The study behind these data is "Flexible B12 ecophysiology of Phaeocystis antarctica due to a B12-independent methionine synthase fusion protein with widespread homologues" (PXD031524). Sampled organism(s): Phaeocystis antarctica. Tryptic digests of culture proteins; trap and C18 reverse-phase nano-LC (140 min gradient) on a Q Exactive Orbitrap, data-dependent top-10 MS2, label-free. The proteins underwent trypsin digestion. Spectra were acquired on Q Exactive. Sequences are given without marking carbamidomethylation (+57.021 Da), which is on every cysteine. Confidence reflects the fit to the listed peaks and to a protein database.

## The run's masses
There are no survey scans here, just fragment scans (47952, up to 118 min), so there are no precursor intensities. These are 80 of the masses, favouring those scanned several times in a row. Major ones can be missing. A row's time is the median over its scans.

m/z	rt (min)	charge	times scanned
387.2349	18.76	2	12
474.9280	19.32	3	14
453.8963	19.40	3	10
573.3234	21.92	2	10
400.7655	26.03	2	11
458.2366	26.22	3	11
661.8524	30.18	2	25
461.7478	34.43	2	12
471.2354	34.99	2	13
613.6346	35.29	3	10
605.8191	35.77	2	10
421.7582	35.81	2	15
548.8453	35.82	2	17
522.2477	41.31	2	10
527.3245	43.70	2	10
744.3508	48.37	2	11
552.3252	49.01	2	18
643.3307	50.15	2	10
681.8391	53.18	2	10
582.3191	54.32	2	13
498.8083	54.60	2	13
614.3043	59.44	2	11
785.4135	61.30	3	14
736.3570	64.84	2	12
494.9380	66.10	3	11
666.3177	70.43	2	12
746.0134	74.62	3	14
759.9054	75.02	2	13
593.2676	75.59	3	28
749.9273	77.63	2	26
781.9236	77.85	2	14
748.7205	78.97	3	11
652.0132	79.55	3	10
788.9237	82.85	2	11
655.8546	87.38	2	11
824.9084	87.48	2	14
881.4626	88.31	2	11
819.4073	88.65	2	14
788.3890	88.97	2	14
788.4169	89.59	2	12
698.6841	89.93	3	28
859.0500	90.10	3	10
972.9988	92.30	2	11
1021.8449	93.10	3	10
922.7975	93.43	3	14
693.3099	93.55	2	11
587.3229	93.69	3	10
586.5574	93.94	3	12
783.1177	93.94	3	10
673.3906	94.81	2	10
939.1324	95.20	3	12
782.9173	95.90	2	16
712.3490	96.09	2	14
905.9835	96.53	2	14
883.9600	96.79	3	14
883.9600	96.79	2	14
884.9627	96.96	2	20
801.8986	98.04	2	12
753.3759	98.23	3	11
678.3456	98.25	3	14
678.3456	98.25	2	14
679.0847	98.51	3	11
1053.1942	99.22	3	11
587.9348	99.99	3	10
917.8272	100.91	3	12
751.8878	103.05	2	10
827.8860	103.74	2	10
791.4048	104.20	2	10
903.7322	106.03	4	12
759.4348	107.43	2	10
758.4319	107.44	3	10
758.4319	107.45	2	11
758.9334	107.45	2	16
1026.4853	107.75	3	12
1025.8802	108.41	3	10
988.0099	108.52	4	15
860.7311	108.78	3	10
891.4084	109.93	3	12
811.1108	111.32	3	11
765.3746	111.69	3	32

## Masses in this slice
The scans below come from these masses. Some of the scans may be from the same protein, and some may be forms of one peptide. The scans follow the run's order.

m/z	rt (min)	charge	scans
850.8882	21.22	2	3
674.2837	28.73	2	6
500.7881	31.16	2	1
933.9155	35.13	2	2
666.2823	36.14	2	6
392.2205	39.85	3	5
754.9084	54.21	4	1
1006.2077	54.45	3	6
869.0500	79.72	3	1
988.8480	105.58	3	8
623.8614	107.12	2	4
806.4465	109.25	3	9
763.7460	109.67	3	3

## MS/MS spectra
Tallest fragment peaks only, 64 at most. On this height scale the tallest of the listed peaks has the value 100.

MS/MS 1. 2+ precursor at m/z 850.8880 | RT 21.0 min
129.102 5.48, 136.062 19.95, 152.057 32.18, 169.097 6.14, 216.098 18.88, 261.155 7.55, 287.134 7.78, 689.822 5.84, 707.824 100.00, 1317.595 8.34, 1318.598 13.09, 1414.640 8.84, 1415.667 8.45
Peak identities: 707.82 (y16^2), 216.10 (b2), 1318.60 (y15 isotope), 1414.64 (y16), 1317.60 (y15), 287.13 (b3), 261.16 (y3), 169.10 (internal AP), 129.10 (y1-H2O)
ID: SQAPPESSAEGAEGAAGGK (60%)

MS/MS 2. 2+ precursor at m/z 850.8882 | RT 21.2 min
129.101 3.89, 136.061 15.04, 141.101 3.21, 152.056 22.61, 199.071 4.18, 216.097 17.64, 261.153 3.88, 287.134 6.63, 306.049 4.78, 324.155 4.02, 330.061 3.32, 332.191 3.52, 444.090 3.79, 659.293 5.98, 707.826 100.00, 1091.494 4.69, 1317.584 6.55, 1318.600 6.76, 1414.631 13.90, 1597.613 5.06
Peak identities: 707.83 (y16^2), 216.10 (b2), 1414.63 (y16), 287.13 (b3), 1317.58 (y15), 659.29 (y15^2), 1091.49 (y13), 199.07 (b2-NH3), 324.16 (internal PPE), 129.10 (y1-H2O), 261.15 (y3), 332.19 (y4)
ID: SQAPPESSAEGAEGAAGGK (90%)

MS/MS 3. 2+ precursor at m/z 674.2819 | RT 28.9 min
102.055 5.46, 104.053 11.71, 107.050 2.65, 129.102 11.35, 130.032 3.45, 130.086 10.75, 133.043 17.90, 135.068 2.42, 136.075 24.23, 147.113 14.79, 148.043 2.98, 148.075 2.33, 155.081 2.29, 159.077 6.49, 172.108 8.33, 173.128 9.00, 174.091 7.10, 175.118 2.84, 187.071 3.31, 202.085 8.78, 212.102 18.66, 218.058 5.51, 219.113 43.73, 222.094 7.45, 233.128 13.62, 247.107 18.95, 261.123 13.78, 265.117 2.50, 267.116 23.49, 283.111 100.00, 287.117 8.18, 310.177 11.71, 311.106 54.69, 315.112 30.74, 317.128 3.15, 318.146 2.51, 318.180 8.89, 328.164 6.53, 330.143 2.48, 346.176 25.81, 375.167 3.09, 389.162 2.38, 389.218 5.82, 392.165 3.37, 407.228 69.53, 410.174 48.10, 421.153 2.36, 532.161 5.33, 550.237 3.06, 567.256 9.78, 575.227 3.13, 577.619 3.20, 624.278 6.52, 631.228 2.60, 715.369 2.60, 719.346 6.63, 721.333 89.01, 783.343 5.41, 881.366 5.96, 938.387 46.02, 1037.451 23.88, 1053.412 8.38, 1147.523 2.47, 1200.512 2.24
Peak identities: 283.11 (a2), 721.33 (y6), 407.23 (y3), 311.11 (b2), 410.17 (b3), 938.39 (y8), 315.11 (internal GCP), 346.18 (b3-CH4SO), 136.08 (Y immonium), 1037.45 (y9), 247.11 (b2-CH4SO), 133.04 (C(cam) immonium), 147.11 (y1), 261.12 (internal PY), 233.13 (internal PY-CO), 310.18 (y2), 104.05 (M immonium), 129.10 (y1-H2O), 130.09 (y1-NH3), 567.26 (y4), 624.28 (y5), 881.37 (y7), 389.22 (y3-H2O), 218.06 (internal GC), 392.17 (b3-H2O), 317.13 (internal VGC), 575.23 (internal PGCPY), 550.24 (y4-NH3), 421.15 (internal CPY), 155.08 (internal PG), 1200.51 (y10)
ID: M(ox)YVGCPGCPYK (75%)

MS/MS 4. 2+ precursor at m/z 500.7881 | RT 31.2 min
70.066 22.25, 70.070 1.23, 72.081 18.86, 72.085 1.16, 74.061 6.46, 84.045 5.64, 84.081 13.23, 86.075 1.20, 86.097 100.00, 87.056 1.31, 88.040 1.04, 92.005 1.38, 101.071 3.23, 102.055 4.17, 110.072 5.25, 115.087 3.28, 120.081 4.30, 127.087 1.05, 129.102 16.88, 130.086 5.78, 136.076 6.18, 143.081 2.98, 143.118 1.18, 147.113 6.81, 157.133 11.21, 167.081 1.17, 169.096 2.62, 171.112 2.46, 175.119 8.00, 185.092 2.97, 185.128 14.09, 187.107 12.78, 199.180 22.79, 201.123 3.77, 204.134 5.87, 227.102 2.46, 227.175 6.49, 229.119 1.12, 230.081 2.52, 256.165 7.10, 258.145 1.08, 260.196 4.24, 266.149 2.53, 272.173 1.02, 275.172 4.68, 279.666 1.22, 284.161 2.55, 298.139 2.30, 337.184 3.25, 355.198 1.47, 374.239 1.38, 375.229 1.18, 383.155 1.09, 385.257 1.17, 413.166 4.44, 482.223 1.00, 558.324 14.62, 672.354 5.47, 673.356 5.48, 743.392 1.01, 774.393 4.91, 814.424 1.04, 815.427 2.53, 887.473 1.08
Peak identities: 86.10 (L/I immonium), 199.18 (a2), 70.07 (P immonium), 72.08 (V immonium), 129.10 (y1-H2O), 558.32 (y6), 84.08 (K-NH3 immonium), 187.11 (y2-NH3), 147.11 (y1), 227.18 (b2), 74.06 (T immonium), 204.13 (y2), 130.09 (y1-NH3), 673.36 (y7), 774.39 (y8), 275.17 (y3), 337.18 (y7^2), 185.09 (internal PS), 284.16 (internal PSV), 266.15 (internal PSV-H2O), 171.11 (internal VA), 355.20 (internal PSVA), 374.24 (y4), 279.67 (y6^2), 143.12 (internal VA-CO), 167.08 (internal PS-H2O), 258.15 (y3-NH3), 887.47 (y9), 88.04 (D immonium)
ID: LLTDPSVAGK (99%)

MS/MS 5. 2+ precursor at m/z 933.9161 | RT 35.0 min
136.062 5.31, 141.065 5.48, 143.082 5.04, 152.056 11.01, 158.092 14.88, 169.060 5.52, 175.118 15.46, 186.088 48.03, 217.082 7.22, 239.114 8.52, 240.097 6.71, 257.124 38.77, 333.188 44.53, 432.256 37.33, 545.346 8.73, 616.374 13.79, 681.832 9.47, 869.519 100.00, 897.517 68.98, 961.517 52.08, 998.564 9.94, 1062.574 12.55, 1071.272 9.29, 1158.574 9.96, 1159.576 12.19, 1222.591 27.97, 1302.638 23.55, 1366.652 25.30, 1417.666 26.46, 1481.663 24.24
Peak identities: 897.52 (y9-CH4SO), 961.52 (y9), 186.09 (b2), 333.19 (y3), 257.12 (b3), 432.26 (y4), 1222.59 (y11), 1417.67 (y14-CH4SO), 1366.65 (y13), 1481.66 (y14), 1302.64 (y13-CH4SO), 175.12 (y1), 158.09 (a2), 616.37 (y6), 1062.57 (y10), 998.56 (y10-CH4SO), 545.35 (y5), 239.11 (b3-H2O), 240.10 (b3-NH3), 169.06 (b2-NH3), 143.08 (internal AA)
ID: NAAEDGSCTPTM(ox)AIVSAR (99%)

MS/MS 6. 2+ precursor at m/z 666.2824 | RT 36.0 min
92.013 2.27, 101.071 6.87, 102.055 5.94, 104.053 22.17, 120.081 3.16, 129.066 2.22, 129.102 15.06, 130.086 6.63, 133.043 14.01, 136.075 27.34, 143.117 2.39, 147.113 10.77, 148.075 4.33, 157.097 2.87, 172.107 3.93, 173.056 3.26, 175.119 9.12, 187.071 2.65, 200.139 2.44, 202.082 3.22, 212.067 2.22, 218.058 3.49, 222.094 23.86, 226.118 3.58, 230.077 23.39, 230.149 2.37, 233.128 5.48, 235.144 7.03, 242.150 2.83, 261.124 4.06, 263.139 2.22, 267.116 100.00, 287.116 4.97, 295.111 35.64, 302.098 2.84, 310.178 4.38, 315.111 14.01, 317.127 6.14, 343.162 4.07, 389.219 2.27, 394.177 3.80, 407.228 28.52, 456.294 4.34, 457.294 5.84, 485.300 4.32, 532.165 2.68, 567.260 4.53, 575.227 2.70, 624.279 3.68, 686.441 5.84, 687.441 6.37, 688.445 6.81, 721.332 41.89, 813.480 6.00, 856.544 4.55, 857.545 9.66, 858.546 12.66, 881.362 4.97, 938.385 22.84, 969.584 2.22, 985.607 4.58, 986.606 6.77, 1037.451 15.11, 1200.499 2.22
Peak identities: 267.12 (a2), 721.33 (y6), 295.11 (b2), 407.23 (y3), 136.08 (Y immonium), 938.39 (y8), 104.05 (M immonium), 1037.45 (y9), 129.10 (y1-H2O), 133.04 (C(cam) immonium), 315.11 (internal GCP), 147.11 (y1), 235.14 (internal YV-CO), 130.09 (y1-NH3), 317.13 (internal VGC), 233.13 (internal PY-CO), 881.36 (y7), 567.26 (y4), 310.18 (y2), 261.12 (internal PY), 394.18 (b3), 624.28 (y5), 218.06 (internal GC), 157.10 (internal VG), 575.23 (internal PGCPY), 389.22 (y3-H2O), 263.14 (internal YV)
ID: MYVGCPGCPYK (75%)

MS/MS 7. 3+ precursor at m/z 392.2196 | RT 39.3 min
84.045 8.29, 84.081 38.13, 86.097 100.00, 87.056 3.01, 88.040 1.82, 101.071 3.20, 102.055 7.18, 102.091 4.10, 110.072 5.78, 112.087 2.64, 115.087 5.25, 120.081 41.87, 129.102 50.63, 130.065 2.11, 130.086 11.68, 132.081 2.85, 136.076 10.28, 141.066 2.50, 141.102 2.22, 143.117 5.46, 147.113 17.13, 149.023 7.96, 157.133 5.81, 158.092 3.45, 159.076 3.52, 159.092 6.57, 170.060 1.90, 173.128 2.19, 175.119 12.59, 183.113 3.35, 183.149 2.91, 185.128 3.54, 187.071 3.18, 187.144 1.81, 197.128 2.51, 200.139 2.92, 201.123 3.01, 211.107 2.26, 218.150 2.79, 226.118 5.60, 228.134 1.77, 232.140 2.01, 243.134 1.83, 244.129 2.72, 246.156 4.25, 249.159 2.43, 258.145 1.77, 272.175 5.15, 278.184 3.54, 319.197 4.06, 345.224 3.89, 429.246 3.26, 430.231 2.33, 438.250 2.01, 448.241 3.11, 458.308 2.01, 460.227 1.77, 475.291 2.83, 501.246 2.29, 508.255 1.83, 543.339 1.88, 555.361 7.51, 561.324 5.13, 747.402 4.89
Peak identities: 86.10 (L/I immonium), 129.10 (y1-H2O), 84.08 (K-NH3 immonium), 147.11 (y1), 130.09 (y1-NH3), 84.05 (E-H2O immonium), 102.06 (E immonium), 159.09 (W immonium), 157.13 (a2), 561.32 (y5), 747.40 (y6), 319.20 (y3), 185.13 (b2), 429.25 (y7-H2O^2), 448.24 (y4), 201.12 (y2-NH3), 200.14 (y2-H2O), 218.15 (y2), 430.23 (y4-H2O), 501.25 (internal ADKW), 438.25 (y7^2), 88.04 (D immonium)
ID: IADKWIETAK (99%)

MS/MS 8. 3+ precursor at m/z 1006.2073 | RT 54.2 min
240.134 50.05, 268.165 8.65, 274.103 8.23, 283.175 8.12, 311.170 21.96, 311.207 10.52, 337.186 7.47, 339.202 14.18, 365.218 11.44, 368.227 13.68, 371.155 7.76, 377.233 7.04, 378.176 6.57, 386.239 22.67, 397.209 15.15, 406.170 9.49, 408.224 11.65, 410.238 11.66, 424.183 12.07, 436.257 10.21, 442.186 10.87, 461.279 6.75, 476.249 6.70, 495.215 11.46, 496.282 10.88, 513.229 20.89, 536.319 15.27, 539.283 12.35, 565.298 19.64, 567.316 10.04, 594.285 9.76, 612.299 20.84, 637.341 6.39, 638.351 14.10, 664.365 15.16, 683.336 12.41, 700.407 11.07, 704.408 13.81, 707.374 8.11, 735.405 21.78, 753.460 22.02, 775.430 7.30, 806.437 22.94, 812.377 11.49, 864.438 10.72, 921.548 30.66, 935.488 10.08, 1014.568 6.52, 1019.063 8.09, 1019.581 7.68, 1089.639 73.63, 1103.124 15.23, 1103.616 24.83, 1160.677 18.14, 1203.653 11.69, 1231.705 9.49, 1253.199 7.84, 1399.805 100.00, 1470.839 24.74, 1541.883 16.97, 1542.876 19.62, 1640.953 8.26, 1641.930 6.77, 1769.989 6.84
Peak identities: 1399.81 (y16), 1089.64 (y12), 240.13 (internal APA), 921.55 (y10), 1103.62 (y25^2 isotope), 1470.84 (y17), 386.24 (y4), 753.46 (y8), 311.17 (internal APAA), 513.23 (b6), 612.30 (b7), 565.30 (internal PAPVAE), 1542.88 (y18 isotope), 1160.68 (y13), 1541.88 (y18), 536.32 (internal PAPAAK), 1103.12 (y25^2), 397.21 (internal VAEP), 339.20 (internal PAAV), 368.23 (y4-H2O), 683.34 (b8), 539.28 (internal PAAVAE), 424.18 (b5-H2O), 410.24 (internal PAAVA), 408.22 (internal PAAAP), 812.38 (b9), 495.22 (b6-H2O), 365.22 (internal PAPV), 700.41 (y16^2), 436.26 (internal PAPVA), 567.32 (internal PVAEVA), 594.29 (b7-H2O), 1231.71 (y14), 268.17 (internal APV), 1640.95 (y19), 274.10 (b3), 371.16 (b4), 337.19 (internal APAP), 377.23 (y8^2), 1769.99 (y20), 461.28 (y10^2)
ID: SDAPAAVAEPAPVAEVAAPAAAPAPAPAAKPAAK (99%)

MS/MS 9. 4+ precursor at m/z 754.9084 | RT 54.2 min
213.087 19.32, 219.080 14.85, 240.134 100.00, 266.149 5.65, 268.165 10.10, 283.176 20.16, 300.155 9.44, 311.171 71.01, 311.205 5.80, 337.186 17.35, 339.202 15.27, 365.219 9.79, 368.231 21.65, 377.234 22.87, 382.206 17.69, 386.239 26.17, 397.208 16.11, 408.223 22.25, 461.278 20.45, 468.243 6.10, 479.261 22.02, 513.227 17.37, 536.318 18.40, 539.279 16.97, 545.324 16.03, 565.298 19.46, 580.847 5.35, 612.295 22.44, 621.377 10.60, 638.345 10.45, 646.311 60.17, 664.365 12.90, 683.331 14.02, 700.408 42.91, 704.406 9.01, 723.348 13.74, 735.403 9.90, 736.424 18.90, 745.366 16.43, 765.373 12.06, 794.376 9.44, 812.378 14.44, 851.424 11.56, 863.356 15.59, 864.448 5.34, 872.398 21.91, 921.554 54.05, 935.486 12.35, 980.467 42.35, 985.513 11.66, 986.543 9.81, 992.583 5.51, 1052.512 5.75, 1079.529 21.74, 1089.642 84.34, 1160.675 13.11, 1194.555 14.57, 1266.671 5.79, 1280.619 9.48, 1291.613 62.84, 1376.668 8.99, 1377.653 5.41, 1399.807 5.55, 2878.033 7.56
Same neutral mass as scan 8, at another charge and at about the same time. Shared peaks include scan 8's y4, y8^2, y10, y10^2, y12, y13, y16 and y16^2.
Peak identities: 240.13 (internal APA), 1089.64 (y12), 311.17 (internal APAA), 921.55 (y10), 700.41 (y16^2), 980.47 (b11), 386.24 (y4), 377.23 (y8^2), 612.30 (b7), 408.22 (internal PAAAP), 479.26 (internal PAAAPA), 368.23 (y4-H2O), 461.28 (y10^2), 565.30 (internal PAPVAE), 536.32 (internal PAPAAK), 513.23 (b6), 337.19 (internal APAP), 539.28 (internal PAAVAE), 397.21 (internal VAEP), 545.32 (y12^2), 339.20 (internal PAAV), 812.38 (b9), 683.33 (b8), 1160.68 (y13), 268.17 (internal APV), 365.22 (internal PAPV), 300.16 (internal VAE), 794.38 (b9-H2O), 1376.67 (b15), 266.15 (internal PAP), 1399.81 (y16), 992.58 (y11), 580.85 (y13^2)
ID: SDAPAAVAEPAPVAEVAAPAAAPAPAPAAKPAAK (90%)

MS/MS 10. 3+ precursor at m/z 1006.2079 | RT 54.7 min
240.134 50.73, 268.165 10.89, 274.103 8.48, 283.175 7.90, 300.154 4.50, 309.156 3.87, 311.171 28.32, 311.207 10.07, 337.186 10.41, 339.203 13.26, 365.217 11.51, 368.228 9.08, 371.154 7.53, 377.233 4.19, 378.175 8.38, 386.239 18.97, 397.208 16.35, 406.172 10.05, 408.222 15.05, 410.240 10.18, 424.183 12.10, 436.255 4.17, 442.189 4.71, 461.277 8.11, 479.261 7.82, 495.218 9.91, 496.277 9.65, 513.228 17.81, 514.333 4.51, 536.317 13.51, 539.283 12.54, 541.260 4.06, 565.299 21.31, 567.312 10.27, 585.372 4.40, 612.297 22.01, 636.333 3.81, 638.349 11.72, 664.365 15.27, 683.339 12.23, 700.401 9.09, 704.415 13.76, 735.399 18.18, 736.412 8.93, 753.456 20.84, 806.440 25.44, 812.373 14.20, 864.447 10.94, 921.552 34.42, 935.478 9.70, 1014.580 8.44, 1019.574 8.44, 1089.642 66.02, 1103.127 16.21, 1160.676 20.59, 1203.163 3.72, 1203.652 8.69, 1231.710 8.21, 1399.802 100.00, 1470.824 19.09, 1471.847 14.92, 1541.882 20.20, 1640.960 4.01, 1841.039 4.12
Same precursor as scan 8. Shared peaks include that scan's y13, y14, y16, y16^2, y17, y18, y19 and y25^2.
Peak identities: 1399.80 (y16), 1089.64 (y12), 240.13 (internal APA), 921.55 (y10), 311.17 (internal APAA), 612.30 (b7), 565.30 (internal PAPVAE), 753.46 (y8), 1160.68 (y13), 1541.88 (y18), 1470.82 (y17), 386.24 (y4), 513.23 (b6), 397.21 (internal VAEP), 1103.13 (y25^2), 408.22 (internal PAAAP), 812.37 (b9), 536.32 (internal PAPAAK), 339.20 (internal PAAV), 539.28 (internal PAAVAE), 683.34 (b8), 424.18 (b5-H2O), 365.22 (internal PAPV), 268.17 (internal APV), 337.19 (internal APAP), 567.31 (internal PVAEVA), 410.24 (internal PAAVA), 495.22 (b6-H2O), 496.28 (internal PVAEV), 700.40 (y16^2), 368.23 (y4-H2O), 274.10 (b3), 1231.71 (y14), 461.28 (y10^2), 479.26 (internal PAAAPA), 371.15 (b4), 442.19 (b5), 514.33 (y5), 300.15 (internal VAE), 585.37 (y6), 377.23 (y8^2), 436.26 (internal PAPVA), 1841.04 (y21), 1640.96 (y19), 1203.16 (y27^2)
ID: SDAPAAVAEPAPVAEVAAPAAAPAPAPAAKPAAK (99%)

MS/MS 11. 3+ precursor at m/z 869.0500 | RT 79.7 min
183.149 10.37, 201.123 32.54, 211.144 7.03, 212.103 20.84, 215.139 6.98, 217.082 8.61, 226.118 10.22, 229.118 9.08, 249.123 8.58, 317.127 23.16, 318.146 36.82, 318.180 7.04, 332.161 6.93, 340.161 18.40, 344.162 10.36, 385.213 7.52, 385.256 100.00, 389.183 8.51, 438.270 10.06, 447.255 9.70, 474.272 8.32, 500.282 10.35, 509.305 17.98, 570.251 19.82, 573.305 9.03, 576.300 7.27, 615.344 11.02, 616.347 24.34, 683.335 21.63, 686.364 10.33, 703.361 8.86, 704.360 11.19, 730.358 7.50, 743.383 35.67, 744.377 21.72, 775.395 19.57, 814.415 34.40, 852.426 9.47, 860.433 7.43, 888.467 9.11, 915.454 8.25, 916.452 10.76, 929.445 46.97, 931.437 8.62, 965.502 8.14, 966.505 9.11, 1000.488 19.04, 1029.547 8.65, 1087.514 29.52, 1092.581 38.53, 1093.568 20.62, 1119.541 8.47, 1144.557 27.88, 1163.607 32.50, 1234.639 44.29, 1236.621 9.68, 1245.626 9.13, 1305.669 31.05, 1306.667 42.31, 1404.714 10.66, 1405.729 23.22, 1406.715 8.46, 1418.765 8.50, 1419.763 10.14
Peak identities: 385.26 (y3), 929.45 (y8), 743.38 (y6), 814.42 (y7), 201.12 (a2), 1087.51 (y10), 570.25 (internal PGANTE), 1000.49 (y9), 340.16 (internal PGAN), 500.28 (y4), 686.36 (y5), 226.12 (internal PGA), 229.12 (b2)
ID: DLPGANTEICNGEM(ox)SADAGWDPLR (90%)

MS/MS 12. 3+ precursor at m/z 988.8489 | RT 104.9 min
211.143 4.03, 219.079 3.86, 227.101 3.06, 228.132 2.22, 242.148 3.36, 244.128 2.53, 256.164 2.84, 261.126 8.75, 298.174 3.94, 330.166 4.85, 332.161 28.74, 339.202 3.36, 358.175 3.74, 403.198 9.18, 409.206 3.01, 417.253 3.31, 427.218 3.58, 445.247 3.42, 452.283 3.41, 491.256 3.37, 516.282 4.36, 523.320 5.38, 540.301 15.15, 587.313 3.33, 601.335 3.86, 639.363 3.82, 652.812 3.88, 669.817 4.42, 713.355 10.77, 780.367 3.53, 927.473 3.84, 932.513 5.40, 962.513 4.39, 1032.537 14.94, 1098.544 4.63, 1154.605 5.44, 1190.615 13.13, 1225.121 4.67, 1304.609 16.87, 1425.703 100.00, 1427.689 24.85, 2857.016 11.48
Peak identities: 1425.70 (y14), 332.16 (b3), 540.30 (internal PISEL), 1032.54 (y20^2), 713.36 (y14^2), 403.20 (internal AM(ox)LA), 261.13 (internal M(ox)L), 932.51 (y9), 523.32 (b6-CH4SO), 330.17 (internal ISE), 1225.12 (y24^2), 516.28 (b5), 211.14 (internal PI), 298.17 (internal PIS), 219.08 (internal AM(ox)), 927.47 (y18^2), 427.22 (internal PISE), 445.25 (b4), 452.28 (b5-CH4SO), 491.26 (y5), 242.15 (internal LQ), 417.25 (a4), 256.16 (internal LAA)
ID: LAM(ox)LAAAGWPISELVPHGSDSILQSTAGR (90%)

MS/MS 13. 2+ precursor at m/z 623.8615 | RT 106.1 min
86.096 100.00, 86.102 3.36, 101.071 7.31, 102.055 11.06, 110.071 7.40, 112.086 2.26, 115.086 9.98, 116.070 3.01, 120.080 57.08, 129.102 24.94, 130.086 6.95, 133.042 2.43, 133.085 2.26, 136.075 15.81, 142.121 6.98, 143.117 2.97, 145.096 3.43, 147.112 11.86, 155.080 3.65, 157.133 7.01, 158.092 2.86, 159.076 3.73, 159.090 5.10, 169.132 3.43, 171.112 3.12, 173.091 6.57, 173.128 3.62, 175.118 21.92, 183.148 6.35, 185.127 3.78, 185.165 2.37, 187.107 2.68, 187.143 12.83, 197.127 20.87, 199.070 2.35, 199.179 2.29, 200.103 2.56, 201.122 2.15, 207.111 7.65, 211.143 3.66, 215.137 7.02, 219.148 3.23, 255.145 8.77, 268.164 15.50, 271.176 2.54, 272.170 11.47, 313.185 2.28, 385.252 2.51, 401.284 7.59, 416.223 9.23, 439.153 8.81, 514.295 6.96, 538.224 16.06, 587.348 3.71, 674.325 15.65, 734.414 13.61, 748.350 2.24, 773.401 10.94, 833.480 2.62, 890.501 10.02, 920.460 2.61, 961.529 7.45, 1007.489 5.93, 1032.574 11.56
Peak identities: 86.10 (L/I immonium), 120.08 (F immonium), 175.12 (y1), 197.13 (b2-H2O), 268.16 (b3-H2O), 734.41 (y6), 187.14 (a2), 1032.57 (y10), 890.50 (y8), 401.28 (y3), 961.53 (y9), 215.14 (b2), 173.09 (internal TA), 587.35 (y5), 155.08 (internal TA-H2O), 145.10 (internal TA-CO), 158.09 (y1-NH3), 833.48 (y7), 200.10 (internal AAG), 271.18 (y2-NH3), 112.09 (R-NH3 immonium)
ID: ITAAGVFADLLR (99%)

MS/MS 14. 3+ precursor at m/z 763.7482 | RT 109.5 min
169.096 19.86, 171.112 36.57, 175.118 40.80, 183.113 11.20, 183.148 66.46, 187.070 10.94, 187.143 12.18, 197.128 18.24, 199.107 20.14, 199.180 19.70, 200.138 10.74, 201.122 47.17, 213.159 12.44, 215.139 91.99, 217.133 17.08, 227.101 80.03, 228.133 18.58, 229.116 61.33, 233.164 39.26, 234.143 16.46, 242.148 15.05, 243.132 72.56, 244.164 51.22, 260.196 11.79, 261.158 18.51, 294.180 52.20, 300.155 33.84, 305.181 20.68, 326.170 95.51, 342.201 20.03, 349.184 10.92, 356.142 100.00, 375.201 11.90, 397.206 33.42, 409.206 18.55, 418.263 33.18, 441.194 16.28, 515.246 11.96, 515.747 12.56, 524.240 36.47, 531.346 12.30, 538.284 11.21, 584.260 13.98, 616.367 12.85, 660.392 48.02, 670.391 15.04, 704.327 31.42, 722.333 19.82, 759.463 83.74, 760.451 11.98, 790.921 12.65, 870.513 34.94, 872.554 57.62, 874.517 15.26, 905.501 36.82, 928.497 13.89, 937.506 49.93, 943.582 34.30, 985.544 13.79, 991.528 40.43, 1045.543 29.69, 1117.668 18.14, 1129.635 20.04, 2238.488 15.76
Peak identities: 356.14 (internal EPE), 326.17 (b3), 759.46 (y7), 229.12 (b2), 872.55 (y8), 660.39 (y6), 201.12 (a2), 943.58 (y9), 300.16 (internal LDA), 397.21 (internal PLDA), 418.26 (y4), 305.18 (y3), 1129.64 (y11), 342.20 (internal LVE), 234.14 (y2), 670.39 (y13^2), 584.26 (b5), 531.35 (y5), 760.45 (y15-H2O^2)
ID: VEPEEPAPTPLDAALVEIIASK (99%)

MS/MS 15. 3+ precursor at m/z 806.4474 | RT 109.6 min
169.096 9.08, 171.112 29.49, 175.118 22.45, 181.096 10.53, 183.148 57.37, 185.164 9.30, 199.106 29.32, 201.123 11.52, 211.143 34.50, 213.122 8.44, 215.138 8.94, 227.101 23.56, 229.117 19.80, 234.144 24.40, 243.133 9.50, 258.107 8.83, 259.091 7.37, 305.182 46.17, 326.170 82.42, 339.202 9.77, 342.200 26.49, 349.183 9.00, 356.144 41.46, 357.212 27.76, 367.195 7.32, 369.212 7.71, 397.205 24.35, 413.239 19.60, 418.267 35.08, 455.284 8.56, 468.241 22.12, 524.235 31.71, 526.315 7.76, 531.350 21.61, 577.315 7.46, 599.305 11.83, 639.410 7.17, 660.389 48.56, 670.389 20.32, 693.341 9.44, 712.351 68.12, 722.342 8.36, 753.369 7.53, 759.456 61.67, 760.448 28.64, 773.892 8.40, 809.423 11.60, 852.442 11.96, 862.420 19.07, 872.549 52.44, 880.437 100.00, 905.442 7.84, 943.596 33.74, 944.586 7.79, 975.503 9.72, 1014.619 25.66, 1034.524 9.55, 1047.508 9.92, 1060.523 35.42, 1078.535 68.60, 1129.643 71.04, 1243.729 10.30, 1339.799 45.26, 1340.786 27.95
Compared with scan 14, the neutral mass is about 128.10 Da heavier. The peaks in common include scan 14's y4, y5, y6, y7, y8, y9, y11 and y13^2. Moved by the same mass: scan 14's b2 to 357.21 (b3 here), b5 to 712.35 (b6 here).
Peak identities: 880.44 (b8), 326.17 (internal VEP), 1129.64 (y11), 1078.54 (b10), 712.35 (b6), 759.46 (y7), 872.55 (y8), 660.39 (y6), 305.18 (y3), 1339.80 (y13), 356.14 (internal EPE), 1060.52 (b10-H2O), 418.27 (y4), 211.14 (b2-NH3), 943.60 (y9), 524.24 (internal PEEPA), 171.11 (internal PT-CO), 199.11 (internal PT), 760.45 (y15-H2O^2), 357.21 (b3), 342.20 (internal LVE), 1014.62 (y10), 234.14 (y2), 397.21 (internal PLDA), 227.10 (internal EP), 468.24 (internal PLDAA), 531.35 (y5), 670.39 (y13^2), 229.12 (internal VE), 413.24 (internal ALVE), 862.42 (b8-H2O), 852.44 (a8), 201.12 (y4-NH3^2), 181.10 (internal PT-H2O), 339.20 (b3-H2O), 243.13 (internal EI), 693.34 (b13-H2O^2), 169.10 (internal PA), 215.14 (internal EI-CO), 258.11 (internal DAA), 455.28 (internal LVEI), 259.09 (internal EE), 367.20 (internal PAPT)
ID: KVEPEEPAPTPLDAALVEIIASK (99%)

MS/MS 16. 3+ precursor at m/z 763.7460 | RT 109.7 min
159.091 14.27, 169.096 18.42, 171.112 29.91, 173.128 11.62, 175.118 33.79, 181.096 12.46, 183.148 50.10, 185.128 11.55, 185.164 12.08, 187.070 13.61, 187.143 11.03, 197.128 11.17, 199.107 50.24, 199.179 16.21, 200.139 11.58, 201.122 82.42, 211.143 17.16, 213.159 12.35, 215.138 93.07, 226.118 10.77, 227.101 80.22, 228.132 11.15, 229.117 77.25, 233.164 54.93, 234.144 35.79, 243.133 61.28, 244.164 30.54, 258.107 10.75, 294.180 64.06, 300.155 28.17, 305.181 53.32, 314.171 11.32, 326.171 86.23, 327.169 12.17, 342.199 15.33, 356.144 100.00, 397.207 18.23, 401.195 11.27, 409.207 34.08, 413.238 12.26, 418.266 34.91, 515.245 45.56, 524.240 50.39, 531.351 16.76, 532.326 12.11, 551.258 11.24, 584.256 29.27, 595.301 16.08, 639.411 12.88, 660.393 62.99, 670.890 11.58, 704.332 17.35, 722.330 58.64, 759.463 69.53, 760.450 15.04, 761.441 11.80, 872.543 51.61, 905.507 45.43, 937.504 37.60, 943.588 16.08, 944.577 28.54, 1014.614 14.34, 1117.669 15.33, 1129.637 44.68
The same precursor as scan 14 and at about the same time. Shared peaks include that scan's y3, y4, y5, y6, y7, y8, y9 and y11.
Peak identities: 356.14 (internal EPE), 326.17 (b3), 201.12 (a2), 229.12 (b2), 759.46 (y7), 660.39 (y6), 305.18 (y3), 872.54 (y8), 1129.64 (y11), 234.14 (y2), 418.27 (y4), 584.26 (b5), 300.16 (internal LDA), 397.21 (internal PLDA), 531.35 (y5), 943.59 (y9), 342.20 (internal LVE), 760.45 (y15-H2O^2), 1014.61 (y10), 413.24 (internal ALVE), 258.11 (internal DAA)
ID: VEPEEPAPTPLDAALVEIIASK (99%)

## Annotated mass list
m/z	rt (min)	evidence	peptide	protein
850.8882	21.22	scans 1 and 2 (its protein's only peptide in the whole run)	SQAPPESSAEGAEGAAGGK	Uncharacterized protein (A0A7S0EY68) (rests on one peptide)
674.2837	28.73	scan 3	M(ox)YVGCPGCPYK (uncertain)	-
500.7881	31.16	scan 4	LLTDPSVAGK	ACT domain-containing protein (A0A7S0I2V6)
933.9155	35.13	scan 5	NAAEDGSCTPTM(ox)AIVSAR	ACT domain-containing protein (A0A7S0I2V6)
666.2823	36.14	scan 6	MYVGCPGCPYK (uncertain)	-
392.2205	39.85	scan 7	IADKWIETAK	Uncharacterized protein (A0A7S0NFV5)
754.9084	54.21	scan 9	SDAPAAVAEPAPVAEVAAPAAAPAPAPAAKPAAK	Uncharacterized protein (A0A7S0NFV5)
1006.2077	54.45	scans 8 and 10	SDAPAAVAEPAPVAEVAAPAAAPAPAPAAKPAAK	Uncharacterized protein (A0A7S0NFV5)
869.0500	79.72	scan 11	DLPGANTEICNGEM(ox)SADAGWDPLR	Uncharacterized protein (A0A7S0NFV5)
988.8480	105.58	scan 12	LAM(ox)LAAAGWPISELVPHGSDSILQSTAGR	Uncharacterized protein (A0A7S0NFV5)
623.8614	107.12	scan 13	ITAAGVFADLLR	ACT domain-containing protein (A0A7S0I2V6)
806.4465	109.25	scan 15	KVEPEEPAPTPLDAALVEIIASK	Uncharacterized protein (A0A7S0NFV5)
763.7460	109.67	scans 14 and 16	VEPEEPAPTPLDAALVEIIASK	Uncharacterized protein (A0A7S0NFV5)

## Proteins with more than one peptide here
- Scans 4, 5 and 13: 3 peptides of ACT domain-containing protein (PANT1444_LOCUS19853, A0A7S0I2V6). These scans cover residues 52-69, 559-568 and 888-899 of its 914 residues.
- Scans 7, 8, 9, 10, 11, 12, 14, 15 and 16: 6 peptides of Uncharacterized protein (PANT1444_LOCUS20830, A0A7S0NFV5). These scans cover residues 12-68, 100-123, 144-172 and 236-245 of its 316 residues.